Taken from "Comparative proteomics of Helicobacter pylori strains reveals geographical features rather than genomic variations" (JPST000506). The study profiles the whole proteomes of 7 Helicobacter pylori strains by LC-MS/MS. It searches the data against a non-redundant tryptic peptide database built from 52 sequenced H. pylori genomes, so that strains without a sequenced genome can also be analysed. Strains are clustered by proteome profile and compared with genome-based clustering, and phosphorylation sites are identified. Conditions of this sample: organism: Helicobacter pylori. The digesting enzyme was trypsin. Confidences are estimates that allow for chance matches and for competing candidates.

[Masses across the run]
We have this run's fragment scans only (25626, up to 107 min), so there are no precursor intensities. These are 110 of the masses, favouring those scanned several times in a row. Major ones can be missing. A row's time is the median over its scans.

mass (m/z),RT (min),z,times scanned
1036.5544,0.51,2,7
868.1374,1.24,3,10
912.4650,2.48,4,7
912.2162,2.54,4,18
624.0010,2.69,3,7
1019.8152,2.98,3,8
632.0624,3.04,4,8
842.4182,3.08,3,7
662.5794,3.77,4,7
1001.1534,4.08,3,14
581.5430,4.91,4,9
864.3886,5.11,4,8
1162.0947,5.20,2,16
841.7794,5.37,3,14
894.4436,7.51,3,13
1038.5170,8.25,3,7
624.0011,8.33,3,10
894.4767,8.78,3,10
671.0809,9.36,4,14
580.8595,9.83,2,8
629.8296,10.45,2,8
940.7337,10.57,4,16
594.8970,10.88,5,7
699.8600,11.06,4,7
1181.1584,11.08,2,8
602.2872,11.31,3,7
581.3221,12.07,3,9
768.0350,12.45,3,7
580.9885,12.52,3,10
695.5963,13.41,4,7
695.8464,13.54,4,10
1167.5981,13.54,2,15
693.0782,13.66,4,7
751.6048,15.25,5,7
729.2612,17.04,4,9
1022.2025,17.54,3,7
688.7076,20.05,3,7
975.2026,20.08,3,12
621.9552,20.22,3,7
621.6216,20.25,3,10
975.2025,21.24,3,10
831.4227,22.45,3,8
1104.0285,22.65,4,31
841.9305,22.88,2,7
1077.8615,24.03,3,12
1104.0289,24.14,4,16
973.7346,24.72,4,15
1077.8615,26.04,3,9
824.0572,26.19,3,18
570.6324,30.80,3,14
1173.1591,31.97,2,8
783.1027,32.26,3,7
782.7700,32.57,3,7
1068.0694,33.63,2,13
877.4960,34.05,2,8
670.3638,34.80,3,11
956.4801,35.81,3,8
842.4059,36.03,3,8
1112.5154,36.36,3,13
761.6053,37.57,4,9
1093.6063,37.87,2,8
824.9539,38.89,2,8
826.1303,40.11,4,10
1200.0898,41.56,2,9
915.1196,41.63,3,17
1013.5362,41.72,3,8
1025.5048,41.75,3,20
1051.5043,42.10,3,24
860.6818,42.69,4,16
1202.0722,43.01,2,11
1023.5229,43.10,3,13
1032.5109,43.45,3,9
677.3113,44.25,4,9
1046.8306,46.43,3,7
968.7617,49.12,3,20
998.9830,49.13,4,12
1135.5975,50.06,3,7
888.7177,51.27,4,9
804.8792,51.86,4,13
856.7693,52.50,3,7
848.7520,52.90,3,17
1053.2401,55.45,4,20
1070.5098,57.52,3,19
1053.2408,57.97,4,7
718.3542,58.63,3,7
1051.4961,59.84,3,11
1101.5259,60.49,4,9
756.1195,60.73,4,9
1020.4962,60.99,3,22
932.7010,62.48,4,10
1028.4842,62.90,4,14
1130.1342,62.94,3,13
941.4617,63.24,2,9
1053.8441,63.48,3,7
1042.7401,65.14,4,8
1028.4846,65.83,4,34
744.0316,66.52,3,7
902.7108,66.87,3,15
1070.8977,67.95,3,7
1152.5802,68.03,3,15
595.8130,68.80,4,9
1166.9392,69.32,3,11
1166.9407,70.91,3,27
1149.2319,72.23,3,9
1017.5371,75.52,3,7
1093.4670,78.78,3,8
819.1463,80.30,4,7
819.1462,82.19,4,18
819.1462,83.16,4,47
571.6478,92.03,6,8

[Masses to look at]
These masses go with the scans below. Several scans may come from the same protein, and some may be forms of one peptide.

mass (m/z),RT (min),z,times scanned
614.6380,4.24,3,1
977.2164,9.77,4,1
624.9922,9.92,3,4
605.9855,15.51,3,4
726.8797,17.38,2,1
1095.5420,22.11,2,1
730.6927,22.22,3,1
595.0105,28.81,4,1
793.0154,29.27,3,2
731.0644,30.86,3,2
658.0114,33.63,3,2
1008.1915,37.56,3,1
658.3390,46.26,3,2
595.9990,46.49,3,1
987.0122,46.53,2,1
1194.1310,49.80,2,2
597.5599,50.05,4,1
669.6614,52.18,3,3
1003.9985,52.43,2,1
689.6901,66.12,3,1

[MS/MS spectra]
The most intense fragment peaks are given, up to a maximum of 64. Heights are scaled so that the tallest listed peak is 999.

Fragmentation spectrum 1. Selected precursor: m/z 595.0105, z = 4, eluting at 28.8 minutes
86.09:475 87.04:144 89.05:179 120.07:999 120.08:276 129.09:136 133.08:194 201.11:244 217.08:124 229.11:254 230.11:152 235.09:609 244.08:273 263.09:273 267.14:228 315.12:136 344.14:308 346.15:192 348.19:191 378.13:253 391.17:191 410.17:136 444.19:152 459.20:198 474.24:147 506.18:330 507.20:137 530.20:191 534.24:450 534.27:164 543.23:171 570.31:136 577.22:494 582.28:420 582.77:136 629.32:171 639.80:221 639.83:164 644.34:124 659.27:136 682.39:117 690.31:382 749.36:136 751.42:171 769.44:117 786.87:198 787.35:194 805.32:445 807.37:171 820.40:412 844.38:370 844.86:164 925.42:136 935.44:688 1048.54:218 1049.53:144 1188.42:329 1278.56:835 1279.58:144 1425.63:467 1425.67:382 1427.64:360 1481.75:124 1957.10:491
Candidate: DFQDALDFFDDLDASKGENSK
Est. probability: 0.99
Other possibilities: none close
Source protein: a variant or close relative of DUF262 domain-containing protein (BB468_06335, A0AB36S2L6)
Marked peaks: imm F = 120.08, y3 = 348.19, int. FDD = 378.13, b3 = 391.17, int. DFF = 410.17, b5 = 577.22, y11^2 = 582.28, y12^2 = 639.80, y6-18 = 644.34, b6 = 690.31, y14^2 = 786.87, b7 = 805.32, y8 = 820.40, y15^2 = 844.38, y9 = 935.44, y10 = 1048.54, y12 = 1278.56, y13 = 1425.63

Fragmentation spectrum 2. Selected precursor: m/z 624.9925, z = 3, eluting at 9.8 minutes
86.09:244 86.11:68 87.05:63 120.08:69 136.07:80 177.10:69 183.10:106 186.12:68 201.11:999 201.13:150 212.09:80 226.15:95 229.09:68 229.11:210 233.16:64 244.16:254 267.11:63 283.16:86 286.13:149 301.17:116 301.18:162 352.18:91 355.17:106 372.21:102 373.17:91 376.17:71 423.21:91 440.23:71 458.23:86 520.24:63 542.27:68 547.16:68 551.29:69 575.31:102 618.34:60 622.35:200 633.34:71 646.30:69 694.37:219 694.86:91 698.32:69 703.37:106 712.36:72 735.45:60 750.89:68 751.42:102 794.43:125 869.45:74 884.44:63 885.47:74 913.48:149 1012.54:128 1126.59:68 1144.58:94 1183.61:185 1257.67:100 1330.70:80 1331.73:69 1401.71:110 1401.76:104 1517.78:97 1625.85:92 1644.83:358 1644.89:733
Candidate: DLGSLDFIVHSVAFAPK[+57.0215]
Est. probability: 0.30
Other possibilities: DLGSLDFIVH[+57.0215]SVAFAPK (0.05)
Source protein: Enoyl-[acyl-carrier-protein] reductase [NADH] FabI (fabI, O24990), if the peptide is right
Marked peaks under the best match: y2 = 301.18, b4-18 = 355.17, b4 = 373.17, b12-18^2 = 633.34, y12^2 = 694.37, y14^2 = 794.43, y8 = 913.48, y9 = 1012.54, y15 = 1644.89

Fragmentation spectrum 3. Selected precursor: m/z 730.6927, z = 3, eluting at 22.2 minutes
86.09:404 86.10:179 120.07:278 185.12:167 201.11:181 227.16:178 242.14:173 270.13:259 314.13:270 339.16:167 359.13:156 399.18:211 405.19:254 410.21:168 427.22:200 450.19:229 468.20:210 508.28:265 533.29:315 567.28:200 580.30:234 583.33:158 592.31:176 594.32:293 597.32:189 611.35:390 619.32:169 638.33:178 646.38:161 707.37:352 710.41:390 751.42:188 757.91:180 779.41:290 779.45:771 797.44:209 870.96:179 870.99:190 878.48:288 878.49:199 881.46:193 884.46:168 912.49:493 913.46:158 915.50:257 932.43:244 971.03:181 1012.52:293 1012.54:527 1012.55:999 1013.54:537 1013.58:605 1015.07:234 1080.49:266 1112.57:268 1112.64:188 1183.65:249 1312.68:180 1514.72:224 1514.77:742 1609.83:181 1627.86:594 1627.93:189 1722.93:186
Candidate: [-17.0265]-QSLSSFANNFVPGGLNQALDK
Est. probability: 0.60
Other possibilities: none close
Source protein: Toxin (F7218_05675, A0A7K1P1H8), if the peptide is right
Marked peaks: imm L/I = 86.10, b4 = 399.18, b5-18 = 468.20, y15^2 = 779.41, y9 = 915.50, y10 = 1012.54, y10+i = 1013.54
Apparently also in the isolation window: IALQNAVSVSSLLLTTEATVHEIKEEK, 4+, precursor 731.65. Ions: y4 = 533.29, b6 = 611.35, y5 = 646.38, y11 = 1312.68, y13 = 1514.77, y14 = 1627.86

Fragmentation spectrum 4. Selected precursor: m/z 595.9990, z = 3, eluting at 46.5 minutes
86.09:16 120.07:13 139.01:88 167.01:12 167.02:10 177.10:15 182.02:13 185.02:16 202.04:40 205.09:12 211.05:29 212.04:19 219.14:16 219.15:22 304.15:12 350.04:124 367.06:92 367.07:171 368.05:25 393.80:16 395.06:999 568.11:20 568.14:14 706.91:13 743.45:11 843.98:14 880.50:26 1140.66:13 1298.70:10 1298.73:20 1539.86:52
Candidate: VFGAIASFLHQVVELR
Est. probability: 0.90
Other possibilities: none close
Source protein: a variant or close relative of NADH-quinone oxidoreductase subunit L (CV728_00990, A0A518YDS2)
Marked peaks: a2 = 219.15, y6 = 743.45, y15^2 = 843.98, y7 = 880.50, y9 = 1140.66, y11 = 1298.73, y14 = 1539.86

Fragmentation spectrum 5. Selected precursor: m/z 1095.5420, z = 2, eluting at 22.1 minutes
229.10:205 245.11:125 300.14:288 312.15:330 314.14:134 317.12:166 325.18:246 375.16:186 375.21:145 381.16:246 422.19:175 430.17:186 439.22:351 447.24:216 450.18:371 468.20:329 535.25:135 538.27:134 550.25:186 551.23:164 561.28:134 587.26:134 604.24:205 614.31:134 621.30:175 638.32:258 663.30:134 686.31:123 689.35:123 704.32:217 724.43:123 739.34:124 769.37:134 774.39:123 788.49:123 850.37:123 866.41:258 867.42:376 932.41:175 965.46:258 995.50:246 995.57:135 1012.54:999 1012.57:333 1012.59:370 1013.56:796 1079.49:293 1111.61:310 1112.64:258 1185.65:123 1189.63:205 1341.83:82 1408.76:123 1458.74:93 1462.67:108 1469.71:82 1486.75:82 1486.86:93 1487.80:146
Candidate: [-17.0265]-QSLSSFANNFVPGGLNQALDK
Est. probability: 0.60
Other possibilities: none close
Source protein: Toxin (F7218_05675, A0A7K1P1H8), if the peptide is right
Marked peaks: y2-17 = 245.11, int. NQA = 314.14, b5-18 = 468.20, b7-18 = 686.31, b7 = 704.32, b9 = 932.41, y10-17 = 995.50, y10 = 1012.54, b10 = 1079.49, y11 = 1111.61, y14-17 = 1469.71, y14 = 1486.75

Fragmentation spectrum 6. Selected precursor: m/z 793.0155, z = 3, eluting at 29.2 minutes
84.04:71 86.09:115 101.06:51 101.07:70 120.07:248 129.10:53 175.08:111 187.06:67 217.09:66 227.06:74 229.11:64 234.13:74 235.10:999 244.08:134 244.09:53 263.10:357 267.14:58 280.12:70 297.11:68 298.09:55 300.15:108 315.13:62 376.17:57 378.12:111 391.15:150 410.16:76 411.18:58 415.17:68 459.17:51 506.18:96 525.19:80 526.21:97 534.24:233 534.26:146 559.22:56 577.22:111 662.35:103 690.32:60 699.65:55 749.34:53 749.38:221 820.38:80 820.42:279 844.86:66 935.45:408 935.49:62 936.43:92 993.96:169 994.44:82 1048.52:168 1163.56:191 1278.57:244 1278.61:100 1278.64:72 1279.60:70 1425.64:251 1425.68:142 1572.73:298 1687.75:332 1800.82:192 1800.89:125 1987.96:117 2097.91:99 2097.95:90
Same neutral mass as scan 1, in a different charge state and at about the same time. Recurring here: that scan's b5, b6, y9, y10, y12 and y13.
Candidate: DFQDALDFFDDLDASKGENSK
Est. probability: 0.99
Other possibilities: none close
Source protein: a variant or close relative of DUF262 domain-containing protein (BB468_06335, A0AB36S2L6)
Marked peaks: imm L/I = 86.09, imm Q = 101.07, int. QD = 244.09, b3 = 391.15, b4 = 506.18, y5 = 534.26, b5-18 = 559.22, b5 = 577.22, y6 = 662.35, b6 = 690.32, y7 = 749.38, y8 = 820.42, y9 = 935.45, y17^2 = 936.43, y18^2 = 993.96, y10 = 1048.52, y11 = 1163.56, y12 = 1278.57, y13 = 1425.64, y14 = 1572.73, y15 = 1687.75, y16 = 1800.82, y19-17 = 2097.91

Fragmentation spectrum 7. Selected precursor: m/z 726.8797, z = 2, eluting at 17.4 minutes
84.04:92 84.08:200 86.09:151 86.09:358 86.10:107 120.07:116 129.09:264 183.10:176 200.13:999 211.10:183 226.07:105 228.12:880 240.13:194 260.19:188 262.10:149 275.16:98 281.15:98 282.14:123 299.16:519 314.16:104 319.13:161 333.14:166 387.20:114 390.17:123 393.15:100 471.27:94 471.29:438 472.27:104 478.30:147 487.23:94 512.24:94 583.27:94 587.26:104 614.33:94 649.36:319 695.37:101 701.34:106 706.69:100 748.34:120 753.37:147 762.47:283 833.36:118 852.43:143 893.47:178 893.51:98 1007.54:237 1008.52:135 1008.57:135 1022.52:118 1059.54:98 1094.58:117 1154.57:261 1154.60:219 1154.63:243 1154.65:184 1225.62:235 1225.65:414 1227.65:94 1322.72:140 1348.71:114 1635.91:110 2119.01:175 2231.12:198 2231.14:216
Candidate: NLAFNMLGNFAKL
Est. probability: 0.90
Other possibilities: none close
Source protein: Nucleoid-associated protein HP_0035 (HP_0035, O24876) (or a close relative)
Marked peaks: imm L/I = 86.09, b3-17 = 282.14, y4 = 478.30, y6 = 649.36, y8 = 893.47, y9 = 1007.54, y10 = 1154.60, y11 = 1225.65

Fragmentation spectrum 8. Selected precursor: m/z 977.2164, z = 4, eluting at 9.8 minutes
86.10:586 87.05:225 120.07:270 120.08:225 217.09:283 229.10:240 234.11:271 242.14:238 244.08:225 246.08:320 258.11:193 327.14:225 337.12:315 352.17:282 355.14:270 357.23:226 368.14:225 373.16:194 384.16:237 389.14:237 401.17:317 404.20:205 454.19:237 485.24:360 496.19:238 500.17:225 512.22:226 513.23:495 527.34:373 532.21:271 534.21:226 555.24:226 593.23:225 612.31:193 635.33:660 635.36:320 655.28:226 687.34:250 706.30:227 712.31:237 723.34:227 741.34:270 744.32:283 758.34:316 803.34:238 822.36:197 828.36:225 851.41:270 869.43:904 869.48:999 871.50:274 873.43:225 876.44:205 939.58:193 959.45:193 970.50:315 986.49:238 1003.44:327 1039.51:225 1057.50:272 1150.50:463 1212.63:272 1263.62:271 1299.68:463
Candidate: AGLQDSWMNFIVNNGNLNATNANFSNQTPHGGFNLK
Est. probability: 0.90
Other possibilities: none close
Source protein: Toxin (F7218_05675, A0A7K1P1H8)
Marked peaks: imm L/I = 86.10, imm F = 120.08, b5 = 485.24, b6-17 = 555.24, y6 = 635.36, b7 = 758.34, y16^2 = 873.43, y18^2 = 959.45, y9 = 970.50, b9 = 1003.44, b10 = 1150.50, y11 = 1212.63, y24-18^2 = 1263.62

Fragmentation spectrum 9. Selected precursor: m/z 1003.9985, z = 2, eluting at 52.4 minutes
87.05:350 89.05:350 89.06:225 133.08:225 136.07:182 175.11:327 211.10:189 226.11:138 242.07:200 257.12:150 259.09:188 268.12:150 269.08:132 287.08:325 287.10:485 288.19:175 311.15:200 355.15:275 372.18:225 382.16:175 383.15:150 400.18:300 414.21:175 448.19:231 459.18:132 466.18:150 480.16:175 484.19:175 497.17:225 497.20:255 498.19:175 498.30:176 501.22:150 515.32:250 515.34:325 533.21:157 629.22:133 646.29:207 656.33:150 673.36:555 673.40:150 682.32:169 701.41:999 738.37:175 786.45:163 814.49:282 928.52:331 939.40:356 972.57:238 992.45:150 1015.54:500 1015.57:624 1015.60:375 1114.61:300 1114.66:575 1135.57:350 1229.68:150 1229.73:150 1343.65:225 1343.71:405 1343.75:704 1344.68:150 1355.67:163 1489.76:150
Candidate: DGNITYNDVSNLWNIIR
Est. probability: 0.99
Other possibilities: none close
Source protein: a variant or close relative of Toxin (F7218_05675, A0A7K1P1H8)
Marked peaks: b3-18 = 269.08, b3 = 287.10, b4-17 = 383.15, b4 = 400.18, int. NLW = 414.21, y4-17 = 498.30, b5 = 501.22, y4 = 515.34, b6-18 = 646.29, y5 = 701.41, y6 = 814.49, y7 = 928.52, y8 = 1015.57, y10 = 1229.68, y11 = 1343.71, y12-17 = 1489.76

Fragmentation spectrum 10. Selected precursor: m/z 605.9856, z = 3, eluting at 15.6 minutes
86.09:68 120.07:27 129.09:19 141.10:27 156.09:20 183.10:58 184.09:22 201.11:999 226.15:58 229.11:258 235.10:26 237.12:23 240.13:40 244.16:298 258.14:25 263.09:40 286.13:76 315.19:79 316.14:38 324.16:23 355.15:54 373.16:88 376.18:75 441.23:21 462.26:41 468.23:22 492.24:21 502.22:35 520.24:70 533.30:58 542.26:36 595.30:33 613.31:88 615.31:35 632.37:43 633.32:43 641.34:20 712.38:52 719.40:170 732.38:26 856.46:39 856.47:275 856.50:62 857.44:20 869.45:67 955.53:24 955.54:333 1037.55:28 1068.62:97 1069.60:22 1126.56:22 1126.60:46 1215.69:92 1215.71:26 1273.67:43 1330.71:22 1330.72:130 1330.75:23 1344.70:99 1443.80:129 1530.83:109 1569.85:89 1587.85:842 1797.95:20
Candidate: DLGSLDFIVHSVAFAPK
Est. probability: 0.99
Other possibilities: none close
Source protein: Enoyl-[acyl-carrier-protein] reductase [NADH] FabI (fabI, O24990)
Marked peaks: y4 = 462.26, y5 = 533.30, y6 = 632.37, b12-18^2 = 633.32, y7 = 719.40, y8 = 856.47, y9 = 955.54, y10 = 1068.62, y11 = 1215.69, y12 = 1330.72, y13 = 1443.80, y14 = 1530.83, y15-18 = 1569.85, y15 = 1587.85

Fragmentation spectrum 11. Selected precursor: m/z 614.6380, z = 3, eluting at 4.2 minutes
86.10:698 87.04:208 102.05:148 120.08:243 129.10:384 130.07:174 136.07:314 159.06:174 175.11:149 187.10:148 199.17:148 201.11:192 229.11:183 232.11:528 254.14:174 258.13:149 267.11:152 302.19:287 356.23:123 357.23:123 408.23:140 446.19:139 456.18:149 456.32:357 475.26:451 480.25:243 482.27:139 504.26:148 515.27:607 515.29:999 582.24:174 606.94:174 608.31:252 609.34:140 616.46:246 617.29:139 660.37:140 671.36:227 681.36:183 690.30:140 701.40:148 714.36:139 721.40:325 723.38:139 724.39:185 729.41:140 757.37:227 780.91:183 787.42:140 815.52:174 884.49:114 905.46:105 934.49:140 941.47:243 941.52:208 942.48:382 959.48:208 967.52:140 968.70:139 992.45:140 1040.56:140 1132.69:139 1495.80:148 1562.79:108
Candidate: TSGAEWGLVGYIQGTFR
Est. probability: 0.90
Other possibilities: none close
Source protein: a variant or close relative of Toxin (F7218_05675, A0A7K1P1H8)
Marked peaks: imm L/I = 86.10, imm E = 102.05, b5 = 446.19, y4 = 480.25, y5 = 608.31, y6 = 721.40, y8 = 941.47, y9 = 1040.56

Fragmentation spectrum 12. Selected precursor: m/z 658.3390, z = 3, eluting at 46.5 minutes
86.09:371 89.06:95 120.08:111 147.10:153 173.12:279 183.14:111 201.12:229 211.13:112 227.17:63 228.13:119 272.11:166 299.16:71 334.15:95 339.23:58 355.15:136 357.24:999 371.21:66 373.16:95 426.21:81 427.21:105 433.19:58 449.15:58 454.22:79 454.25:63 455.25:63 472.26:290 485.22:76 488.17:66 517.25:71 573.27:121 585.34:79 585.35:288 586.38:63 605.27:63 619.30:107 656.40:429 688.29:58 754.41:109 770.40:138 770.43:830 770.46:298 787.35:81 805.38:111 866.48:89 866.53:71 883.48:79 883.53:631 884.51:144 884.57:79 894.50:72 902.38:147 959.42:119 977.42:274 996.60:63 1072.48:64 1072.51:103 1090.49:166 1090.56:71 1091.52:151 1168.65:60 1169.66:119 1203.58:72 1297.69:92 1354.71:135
Candidate: TVGDVFGEN[+0.9840]GLLNALDPIK
Est. probability: 0.90
Other possibilities: none close
Source protein: Toxin (F7218_05675, A0A7K1P1H8)
Marked peaks: imm L/I = 86.09, y4-17^2 = 228.13, b4-18 = 355.15, y3 = 357.24, b4 = 373.16, b5-18 = 454.22, y4-18 = 454.25, y4-17 = 455.25, y5 = 585.35, b6 = 619.30, y6 = 656.40, y7 = 770.43, b8-18 = 787.35, b8 = 805.38, y8-17 = 866.48, y8 = 883.53, b9-18 = 902.38, b10-18 = 959.42, b10 = 977.42, y9 = 996.60, b11-18 = 1072.51, b11 = 1090.49, y11 = 1168.65, b12 = 1203.58, y12 = 1297.69, y13 = 1354.71

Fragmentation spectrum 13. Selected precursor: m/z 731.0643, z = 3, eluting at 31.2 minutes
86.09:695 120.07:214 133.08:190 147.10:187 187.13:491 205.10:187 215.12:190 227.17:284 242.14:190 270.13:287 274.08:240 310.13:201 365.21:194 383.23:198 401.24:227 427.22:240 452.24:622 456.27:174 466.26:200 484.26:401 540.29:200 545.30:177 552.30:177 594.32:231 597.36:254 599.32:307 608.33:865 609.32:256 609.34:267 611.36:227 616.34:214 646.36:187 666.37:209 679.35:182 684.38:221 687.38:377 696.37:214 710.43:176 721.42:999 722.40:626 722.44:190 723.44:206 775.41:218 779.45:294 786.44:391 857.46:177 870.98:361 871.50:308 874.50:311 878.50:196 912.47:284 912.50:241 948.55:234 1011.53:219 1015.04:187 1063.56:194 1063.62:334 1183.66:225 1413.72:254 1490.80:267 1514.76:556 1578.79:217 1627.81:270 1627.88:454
Candidate: TLSSLLSPTEVN[+0.9840]NLLGVSAFK
Est. probability: 0.70
Other possibilities: TLSSLLSPTEVNNLLGVSAFK with an M+1 precursor (0.10)
Source protein: a variant or close relative of Toxin (F7218_05675, A0A7K1P1H8)
Marked peaks under the best match: y3 = 365.21, y4 = 452.24, y9-17^2 = 466.26, b6-18 = 597.36, y6 = 608.33, b7-18 = 684.38, y7 = 721.42, y9 = 948.55, b10-18 = 1011.53, y10 = 1063.56

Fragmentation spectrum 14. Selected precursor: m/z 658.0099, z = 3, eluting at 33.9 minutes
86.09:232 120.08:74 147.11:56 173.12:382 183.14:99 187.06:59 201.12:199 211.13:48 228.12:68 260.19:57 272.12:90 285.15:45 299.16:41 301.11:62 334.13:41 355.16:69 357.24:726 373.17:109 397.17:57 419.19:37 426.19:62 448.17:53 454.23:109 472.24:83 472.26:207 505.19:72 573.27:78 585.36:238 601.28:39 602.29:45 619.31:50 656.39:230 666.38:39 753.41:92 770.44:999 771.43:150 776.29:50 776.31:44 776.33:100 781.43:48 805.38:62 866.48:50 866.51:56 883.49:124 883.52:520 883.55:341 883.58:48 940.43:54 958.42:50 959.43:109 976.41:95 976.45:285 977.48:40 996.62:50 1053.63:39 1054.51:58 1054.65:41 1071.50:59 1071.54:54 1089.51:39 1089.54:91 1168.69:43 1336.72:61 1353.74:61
Against scan 12, this peptide measures about 0.99 Da lighter. Shared peaks include scan 12's b4, b6, b8, y5, y6, y7, y8 and y9. Moved by the same mass: that scan's b10 to 976.45, b11 to 1089.51, y13 to 1353.74.
Candidate: TVGDVFGENGLLNALDPIK
Est. probability: 0.99
Other possibilities: none close
Source protein: Toxin (F7218_05675, A0A7K1P1H8)
Marked peaks: b4-18 = 355.16, b4 = 373.17, b5-18 = 454.23, b5 = 472.24, y5 = 585.36, b6 = 619.31, y6 = 656.39, y7-17 = 753.41, y7 = 770.44, b8 = 805.38, y8-17 = 866.51, y8 = 883.52, b10-18 = 958.42, b10-17 = 959.43, b10 = 976.45, y9 = 996.62, y10 = 1053.63, b11-18 = 1071.50, b11 = 1089.51, y13-17 = 1336.72, y13 = 1353.74

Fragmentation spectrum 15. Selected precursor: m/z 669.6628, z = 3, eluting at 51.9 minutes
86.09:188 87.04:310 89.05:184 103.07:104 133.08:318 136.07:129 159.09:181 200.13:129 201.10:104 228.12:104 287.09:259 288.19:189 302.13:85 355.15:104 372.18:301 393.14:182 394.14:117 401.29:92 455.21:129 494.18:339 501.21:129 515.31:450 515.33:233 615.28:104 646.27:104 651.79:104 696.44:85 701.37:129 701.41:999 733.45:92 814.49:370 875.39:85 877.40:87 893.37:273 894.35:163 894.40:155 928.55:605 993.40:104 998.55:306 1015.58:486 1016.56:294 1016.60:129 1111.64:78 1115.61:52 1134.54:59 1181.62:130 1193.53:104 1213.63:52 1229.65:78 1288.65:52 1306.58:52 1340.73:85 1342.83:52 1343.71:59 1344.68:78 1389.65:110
The same neutral mass as scan 9, in a different charge state. Recurring here: scan 9's y4, y5, y6, y8 and y11.
Candidate: DGNITYNDVSNLWNIIR
Est. probability: 0.99
Other possibilities: none close
Source protein: a variant or close relative of Toxin (F7218_05675, A0A7K1P1H8)
Marked peaks: imm L/I = 86.09, int. YND = 393.14, y3 = 401.29, y4 = 515.33, b6-18 = 646.27, y5 = 701.41, y6 = 814.49, b8 = 893.37, y7 = 928.55, y8-17 = 998.55, y8 = 1015.58, y10 = 1229.65, b12 = 1306.58, y11 = 1343.71

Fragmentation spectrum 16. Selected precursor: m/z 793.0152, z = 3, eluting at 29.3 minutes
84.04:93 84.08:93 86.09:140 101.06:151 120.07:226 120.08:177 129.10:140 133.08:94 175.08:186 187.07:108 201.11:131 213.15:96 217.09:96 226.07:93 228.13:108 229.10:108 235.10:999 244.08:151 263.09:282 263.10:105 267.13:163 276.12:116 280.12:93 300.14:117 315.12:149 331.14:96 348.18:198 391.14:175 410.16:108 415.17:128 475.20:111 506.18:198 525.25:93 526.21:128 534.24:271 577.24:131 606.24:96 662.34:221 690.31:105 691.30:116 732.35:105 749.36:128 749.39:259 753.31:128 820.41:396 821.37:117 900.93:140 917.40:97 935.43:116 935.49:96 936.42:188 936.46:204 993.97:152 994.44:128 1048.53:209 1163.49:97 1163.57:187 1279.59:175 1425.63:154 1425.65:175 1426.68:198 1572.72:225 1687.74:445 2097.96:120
Same precursor as scan 6 and at about the same time. The peaks in common include scan 6's y9, y10, y11, y13, y14, y15, y17^2 and y18^2.
Candidate: DFQDALDFFDDLDASKGENSK
Est. probability: 0.99
Other possibilities: none close
Source protein: a variant or close relative of DUF262 domain-containing protein (BB468_06335, A0AB36S2L6)
Marked peaks: imm F = 120.08, b2 = 263.10, y6 = 662.34, b6 = 690.31, y7-17 = 732.35, y7 = 749.39, y8 = 820.41, y16^2 = 900.93, y9 = 935.43, y17^2 = 936.42, y18^2 = 993.97, y10 = 1048.53, y11 = 1163.57, y13 = 1425.65, y14 = 1572.72, y15 = 1687.74, y19-17 = 2097.96

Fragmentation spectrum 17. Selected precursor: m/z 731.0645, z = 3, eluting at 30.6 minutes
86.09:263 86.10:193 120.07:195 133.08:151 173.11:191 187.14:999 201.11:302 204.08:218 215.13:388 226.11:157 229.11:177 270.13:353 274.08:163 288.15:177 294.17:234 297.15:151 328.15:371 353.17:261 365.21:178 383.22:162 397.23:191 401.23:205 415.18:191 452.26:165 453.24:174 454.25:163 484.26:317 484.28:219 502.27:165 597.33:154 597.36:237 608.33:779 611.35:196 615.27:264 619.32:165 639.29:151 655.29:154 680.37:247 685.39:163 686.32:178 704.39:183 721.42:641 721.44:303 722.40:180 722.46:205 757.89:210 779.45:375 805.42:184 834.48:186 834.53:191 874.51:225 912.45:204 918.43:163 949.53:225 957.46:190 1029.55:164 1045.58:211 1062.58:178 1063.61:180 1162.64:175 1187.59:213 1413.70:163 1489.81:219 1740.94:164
Candidate: TLSSLLSPTEVNN[+0.9840]LLGVSAFK
Est. probability: 0.30
Other possibilities: TLSSLLSPTEVNNLLGVSAFK with an M+1 precursor (0.25)
Source protein: a variant or close relative of Toxin (F7218_05675, A0A7K1P1H8), if the peptide is right
Marked peaks under the best match: imm L/I = 86.10, int. LSS = 288.15, b5-18 = 484.28, b6-18 = 597.36, y6 = 608.33, y7-17 = 704.39, y7 = 721.42, y9 = 949.53, b10 = 1029.55, y20^2 = 1045.58, y11 = 1162.64, y14 = 1489.81

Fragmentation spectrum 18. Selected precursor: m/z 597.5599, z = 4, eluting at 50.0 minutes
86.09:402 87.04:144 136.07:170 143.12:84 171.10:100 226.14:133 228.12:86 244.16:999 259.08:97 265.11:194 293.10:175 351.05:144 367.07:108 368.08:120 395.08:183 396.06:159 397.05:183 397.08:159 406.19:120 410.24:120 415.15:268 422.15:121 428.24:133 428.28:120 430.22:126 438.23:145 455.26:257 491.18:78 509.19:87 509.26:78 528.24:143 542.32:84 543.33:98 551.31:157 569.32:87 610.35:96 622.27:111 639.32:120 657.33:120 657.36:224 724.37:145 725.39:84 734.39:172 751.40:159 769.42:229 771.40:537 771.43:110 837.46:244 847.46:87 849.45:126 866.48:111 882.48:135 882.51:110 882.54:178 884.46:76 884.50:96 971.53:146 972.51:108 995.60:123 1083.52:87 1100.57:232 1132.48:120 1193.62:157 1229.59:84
Candidate: GLGNILSNIIYEESLNDNAIPK
Est. probability: 0.99
Other possibilities: none close
Source protein: Toxin (F7218_05675, A0A7K1P1H8) (or a close relative)
Marked peaks: a2 = 143.12, y4 = 428.28, b5-17 = 438.23, b5 = 455.26, int. YEES = 509.19, y5 = 542.32, b6-17 = 551.31, y6 = 657.36, b8-18 = 751.40, b8 = 769.42, y7 = 771.40, y8-18 = 866.48, b9 = 882.51, y8 = 884.50, y9 = 971.53, b10 = 995.60, y10-17 = 1083.52, y10 = 1100.57, y11 = 1229.59

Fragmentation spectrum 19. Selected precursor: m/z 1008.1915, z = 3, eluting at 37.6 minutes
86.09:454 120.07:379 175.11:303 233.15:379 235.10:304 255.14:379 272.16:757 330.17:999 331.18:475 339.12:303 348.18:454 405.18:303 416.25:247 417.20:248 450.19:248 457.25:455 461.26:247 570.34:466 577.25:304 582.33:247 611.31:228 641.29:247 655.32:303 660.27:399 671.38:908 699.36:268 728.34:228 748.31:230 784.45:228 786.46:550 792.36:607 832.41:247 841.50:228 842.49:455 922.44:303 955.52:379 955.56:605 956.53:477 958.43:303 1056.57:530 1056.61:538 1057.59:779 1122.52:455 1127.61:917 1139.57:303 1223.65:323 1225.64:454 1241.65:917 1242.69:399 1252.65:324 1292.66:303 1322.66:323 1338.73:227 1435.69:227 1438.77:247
Candidate: LSFISKDFSNISLDTLNATNGLTLNAPR
Est. probability: 0.90
Other possibilities: none close
Source protein: a variant or close relative of Toxin (F7218_05675, A0A7K1P1H8)
Marked peaks: y1 = 175.11, int. GLT = 272.16, int. SLDT = 417.20, y4 = 457.25, y5 = 570.34, y6 = 671.38, y9 = 955.52, y10 = 1056.57, b10-17 = 1122.52, y11 = 1127.61, b10 = 1139.57, y12-18 = 1223.65, y12 = 1241.65, b11 = 1252.65, b12-17 = 1322.66, y14-17 = 1438.77

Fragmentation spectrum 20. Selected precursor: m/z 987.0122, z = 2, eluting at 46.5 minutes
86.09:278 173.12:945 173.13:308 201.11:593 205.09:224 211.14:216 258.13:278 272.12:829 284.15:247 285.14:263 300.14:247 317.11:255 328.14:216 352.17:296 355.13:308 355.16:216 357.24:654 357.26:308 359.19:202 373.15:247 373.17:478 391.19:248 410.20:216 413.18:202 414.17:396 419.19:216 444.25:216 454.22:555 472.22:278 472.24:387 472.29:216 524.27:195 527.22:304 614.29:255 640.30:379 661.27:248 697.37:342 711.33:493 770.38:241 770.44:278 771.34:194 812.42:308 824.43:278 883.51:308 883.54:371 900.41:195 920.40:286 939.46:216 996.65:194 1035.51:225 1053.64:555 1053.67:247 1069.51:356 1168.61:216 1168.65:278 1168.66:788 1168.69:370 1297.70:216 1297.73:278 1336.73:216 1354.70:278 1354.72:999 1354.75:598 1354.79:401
Same neutral mass as scan 12, in a different charge state and at about the same time. The peaks in common include scan 12's b4, y7, y8, y11, y12 and y13.
Candidate: TVGDVFGEN[+0.9840]GLLNALDPIK
Est. probability: 0.90
Other possibilities: none close
Source protein: Toxin (F7218_05675, A0A7K1P1H8)
Marked peaks: a2 = 173.13, b4-18 = 355.16, b4 = 373.17, int. GDVF = 419.19, a5 = 444.25, b5 = 472.24, y7 = 770.44, y8 = 883.51, b9 = 920.40, y10 = 1053.64, y11 = 1168.66, y12 = 1297.70, y13-18 = 1336.73, y13 = 1354.72

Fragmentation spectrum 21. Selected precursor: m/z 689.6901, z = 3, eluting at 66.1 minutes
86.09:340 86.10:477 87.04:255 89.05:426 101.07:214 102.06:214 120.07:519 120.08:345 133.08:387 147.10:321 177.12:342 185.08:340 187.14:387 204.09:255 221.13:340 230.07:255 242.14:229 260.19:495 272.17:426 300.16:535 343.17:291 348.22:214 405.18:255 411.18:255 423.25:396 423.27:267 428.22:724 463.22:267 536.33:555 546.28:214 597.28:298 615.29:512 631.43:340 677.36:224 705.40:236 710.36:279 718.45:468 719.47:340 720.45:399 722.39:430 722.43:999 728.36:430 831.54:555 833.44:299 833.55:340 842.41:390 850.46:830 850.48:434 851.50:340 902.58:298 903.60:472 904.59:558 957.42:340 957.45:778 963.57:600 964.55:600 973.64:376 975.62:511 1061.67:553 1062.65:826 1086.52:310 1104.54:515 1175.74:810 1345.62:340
Candidate: KEIEDINDFIQWLYLK
Est. probability: 0.99
Other possibilities: none close
Source protein: a variant or close relative of DUF262 domain-containing protein (BB468_06335, A0AB36S2L6)
Marked peaks: imm L/I = 86.10, imm F = 120.08, b3-18^2 = 177.12, y3 = 423.27, y4 = 536.33, b5-18 = 597.28, b5 = 615.29, y5-17 = 705.40, b6-18 = 710.36, y5 = 722.43, y6-17 = 833.44, b7 = 842.41, y6 = 850.48, b8 = 957.45, y7 = 963.57, b9-18 = 1086.52, b9 = 1104.54

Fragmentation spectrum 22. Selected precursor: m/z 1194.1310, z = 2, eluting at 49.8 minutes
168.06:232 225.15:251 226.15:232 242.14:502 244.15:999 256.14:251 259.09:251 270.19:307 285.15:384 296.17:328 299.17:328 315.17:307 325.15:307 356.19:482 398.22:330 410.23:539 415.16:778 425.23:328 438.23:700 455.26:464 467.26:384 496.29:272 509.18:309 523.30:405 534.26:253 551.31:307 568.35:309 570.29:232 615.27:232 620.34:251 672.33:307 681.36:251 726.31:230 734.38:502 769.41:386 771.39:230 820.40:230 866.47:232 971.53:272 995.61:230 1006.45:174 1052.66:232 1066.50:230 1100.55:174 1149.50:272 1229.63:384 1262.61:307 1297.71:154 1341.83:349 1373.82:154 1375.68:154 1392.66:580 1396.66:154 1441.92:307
The same neutral mass as scan 18, at another charge and at about the same time. The peaks in common include that scan's b5, b8, y7, y9 and y10.
Candidate: GLGNILSNIIYEESLNDNAIPK
Est. probability: 0.90
Other possibilities: none close
Source protein: Toxin (F7218_05675, A0A7K1P1H8) (or a close relative)
Marked peaks: b4-17 = 325.15, b5 = 455.26, b6 = 568.35, b8 = 769.41, y7 = 771.39, y8-18 = 866.47, y9 = 971.53, y10 = 1100.55, y12 = 1392.66

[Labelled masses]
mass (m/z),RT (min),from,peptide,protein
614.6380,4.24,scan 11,TSGAEWGLVGYIQGTFR,a variant or close relative of Toxin (A0A7K1P1H8)
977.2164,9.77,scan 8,AGLQDSWMNFIVNNGNLNATNANFSNQTPHGGFNLK,Toxin (A0A7K1P1H8)
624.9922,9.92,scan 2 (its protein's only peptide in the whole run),DLGSLDFIVHSVAFAPK[+57.0215] (only a guess),"fabI, if the peptide is right (rests on one peptide)"
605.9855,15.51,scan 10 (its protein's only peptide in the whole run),DLGSLDFIVHSVAFAPK,fabI (rests on one peptide)
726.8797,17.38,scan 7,NLAFNMLGNFAKL,HP_0035 (or a close relative)
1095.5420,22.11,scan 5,[-17.0265]-QSLSSFANNFVPGGLNQALDK (uncertain),"Toxin (A0A7K1P1H8), if the peptide is right"
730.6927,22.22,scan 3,[-17.0265]-QSLSSFANNFVPGGLNQALDK (uncertain),"Toxin (A0A7K1P1H8), if the peptide is right"
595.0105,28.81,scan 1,DFQDALDFFDDLDASKGENSK,a variant or close relative of DUF262 domain-containing protein (A0AB36S2L6)
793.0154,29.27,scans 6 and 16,DFQDALDFFDDLDASKGENSK,a variant or close relative of DUF262 domain-containing protein (A0AB36S2L6)
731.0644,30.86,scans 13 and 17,TLSSLLSPTEVN[+0.9840]NLLGVSAFK (uncertain),a variant or close relative of Toxin (A0A7K1P1H8)
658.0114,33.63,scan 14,TVGDVFGENGLLNALDPIK,Toxin (A0A7K1P1H8)
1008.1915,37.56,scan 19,LSFISKDFSNISLDTLNATNGLTLNAPR,a variant or close relative of Toxin (A0A7K1P1H8)
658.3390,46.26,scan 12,TVGDVFGEN[+0.9840]GLLNALDPIK,Toxin (A0A7K1P1H8)
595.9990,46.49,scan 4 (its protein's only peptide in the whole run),VFGAIASFLHQVVELR,a variant or close relative of NADH-quinone oxidoreductase subunit L (A0A518YDS2) (rests on one peptide)
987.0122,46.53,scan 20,TVGDVFGEN[+0.9840]GLLNALDPIK,Toxin (A0A7K1P1H8)
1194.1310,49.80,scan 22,GLGNILSNIIYEESLNDNAIPK,Toxin (A0A7K1P1H8) (or a close relative)
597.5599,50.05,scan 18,GLGNILSNIIYEESLNDNAIPK,Toxin (A0A7K1P1H8) (or a close relative)
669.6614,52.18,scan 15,DGNITYNDVSNLWNIIR,a variant or close relative of Toxin (A0A7K1P1H8)
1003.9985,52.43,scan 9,DGNITYNDVSNLWNIIR,a variant or close relative of Toxin (A0A7K1P1H8)
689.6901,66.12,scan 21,KEIEDINDFIQWLYLK,a variant or close relative of DUF262 domain-containing protein (A0AB36S2L6)

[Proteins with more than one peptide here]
- Scans 1, 6, 16 and 21: 2 peptides of DUF262 domain-containing protein (BB468_06335, A0AB36S2L6) or of its close relatives.
- Scans 8, 9, 11, 12, 13, 14, 15, 18, 19, 20 and 22: 7 peptides of Toxin (F7218_05675, A0A7K1P1H8) or of its close relatives. Scans 3, 5 and 17 may belong here too.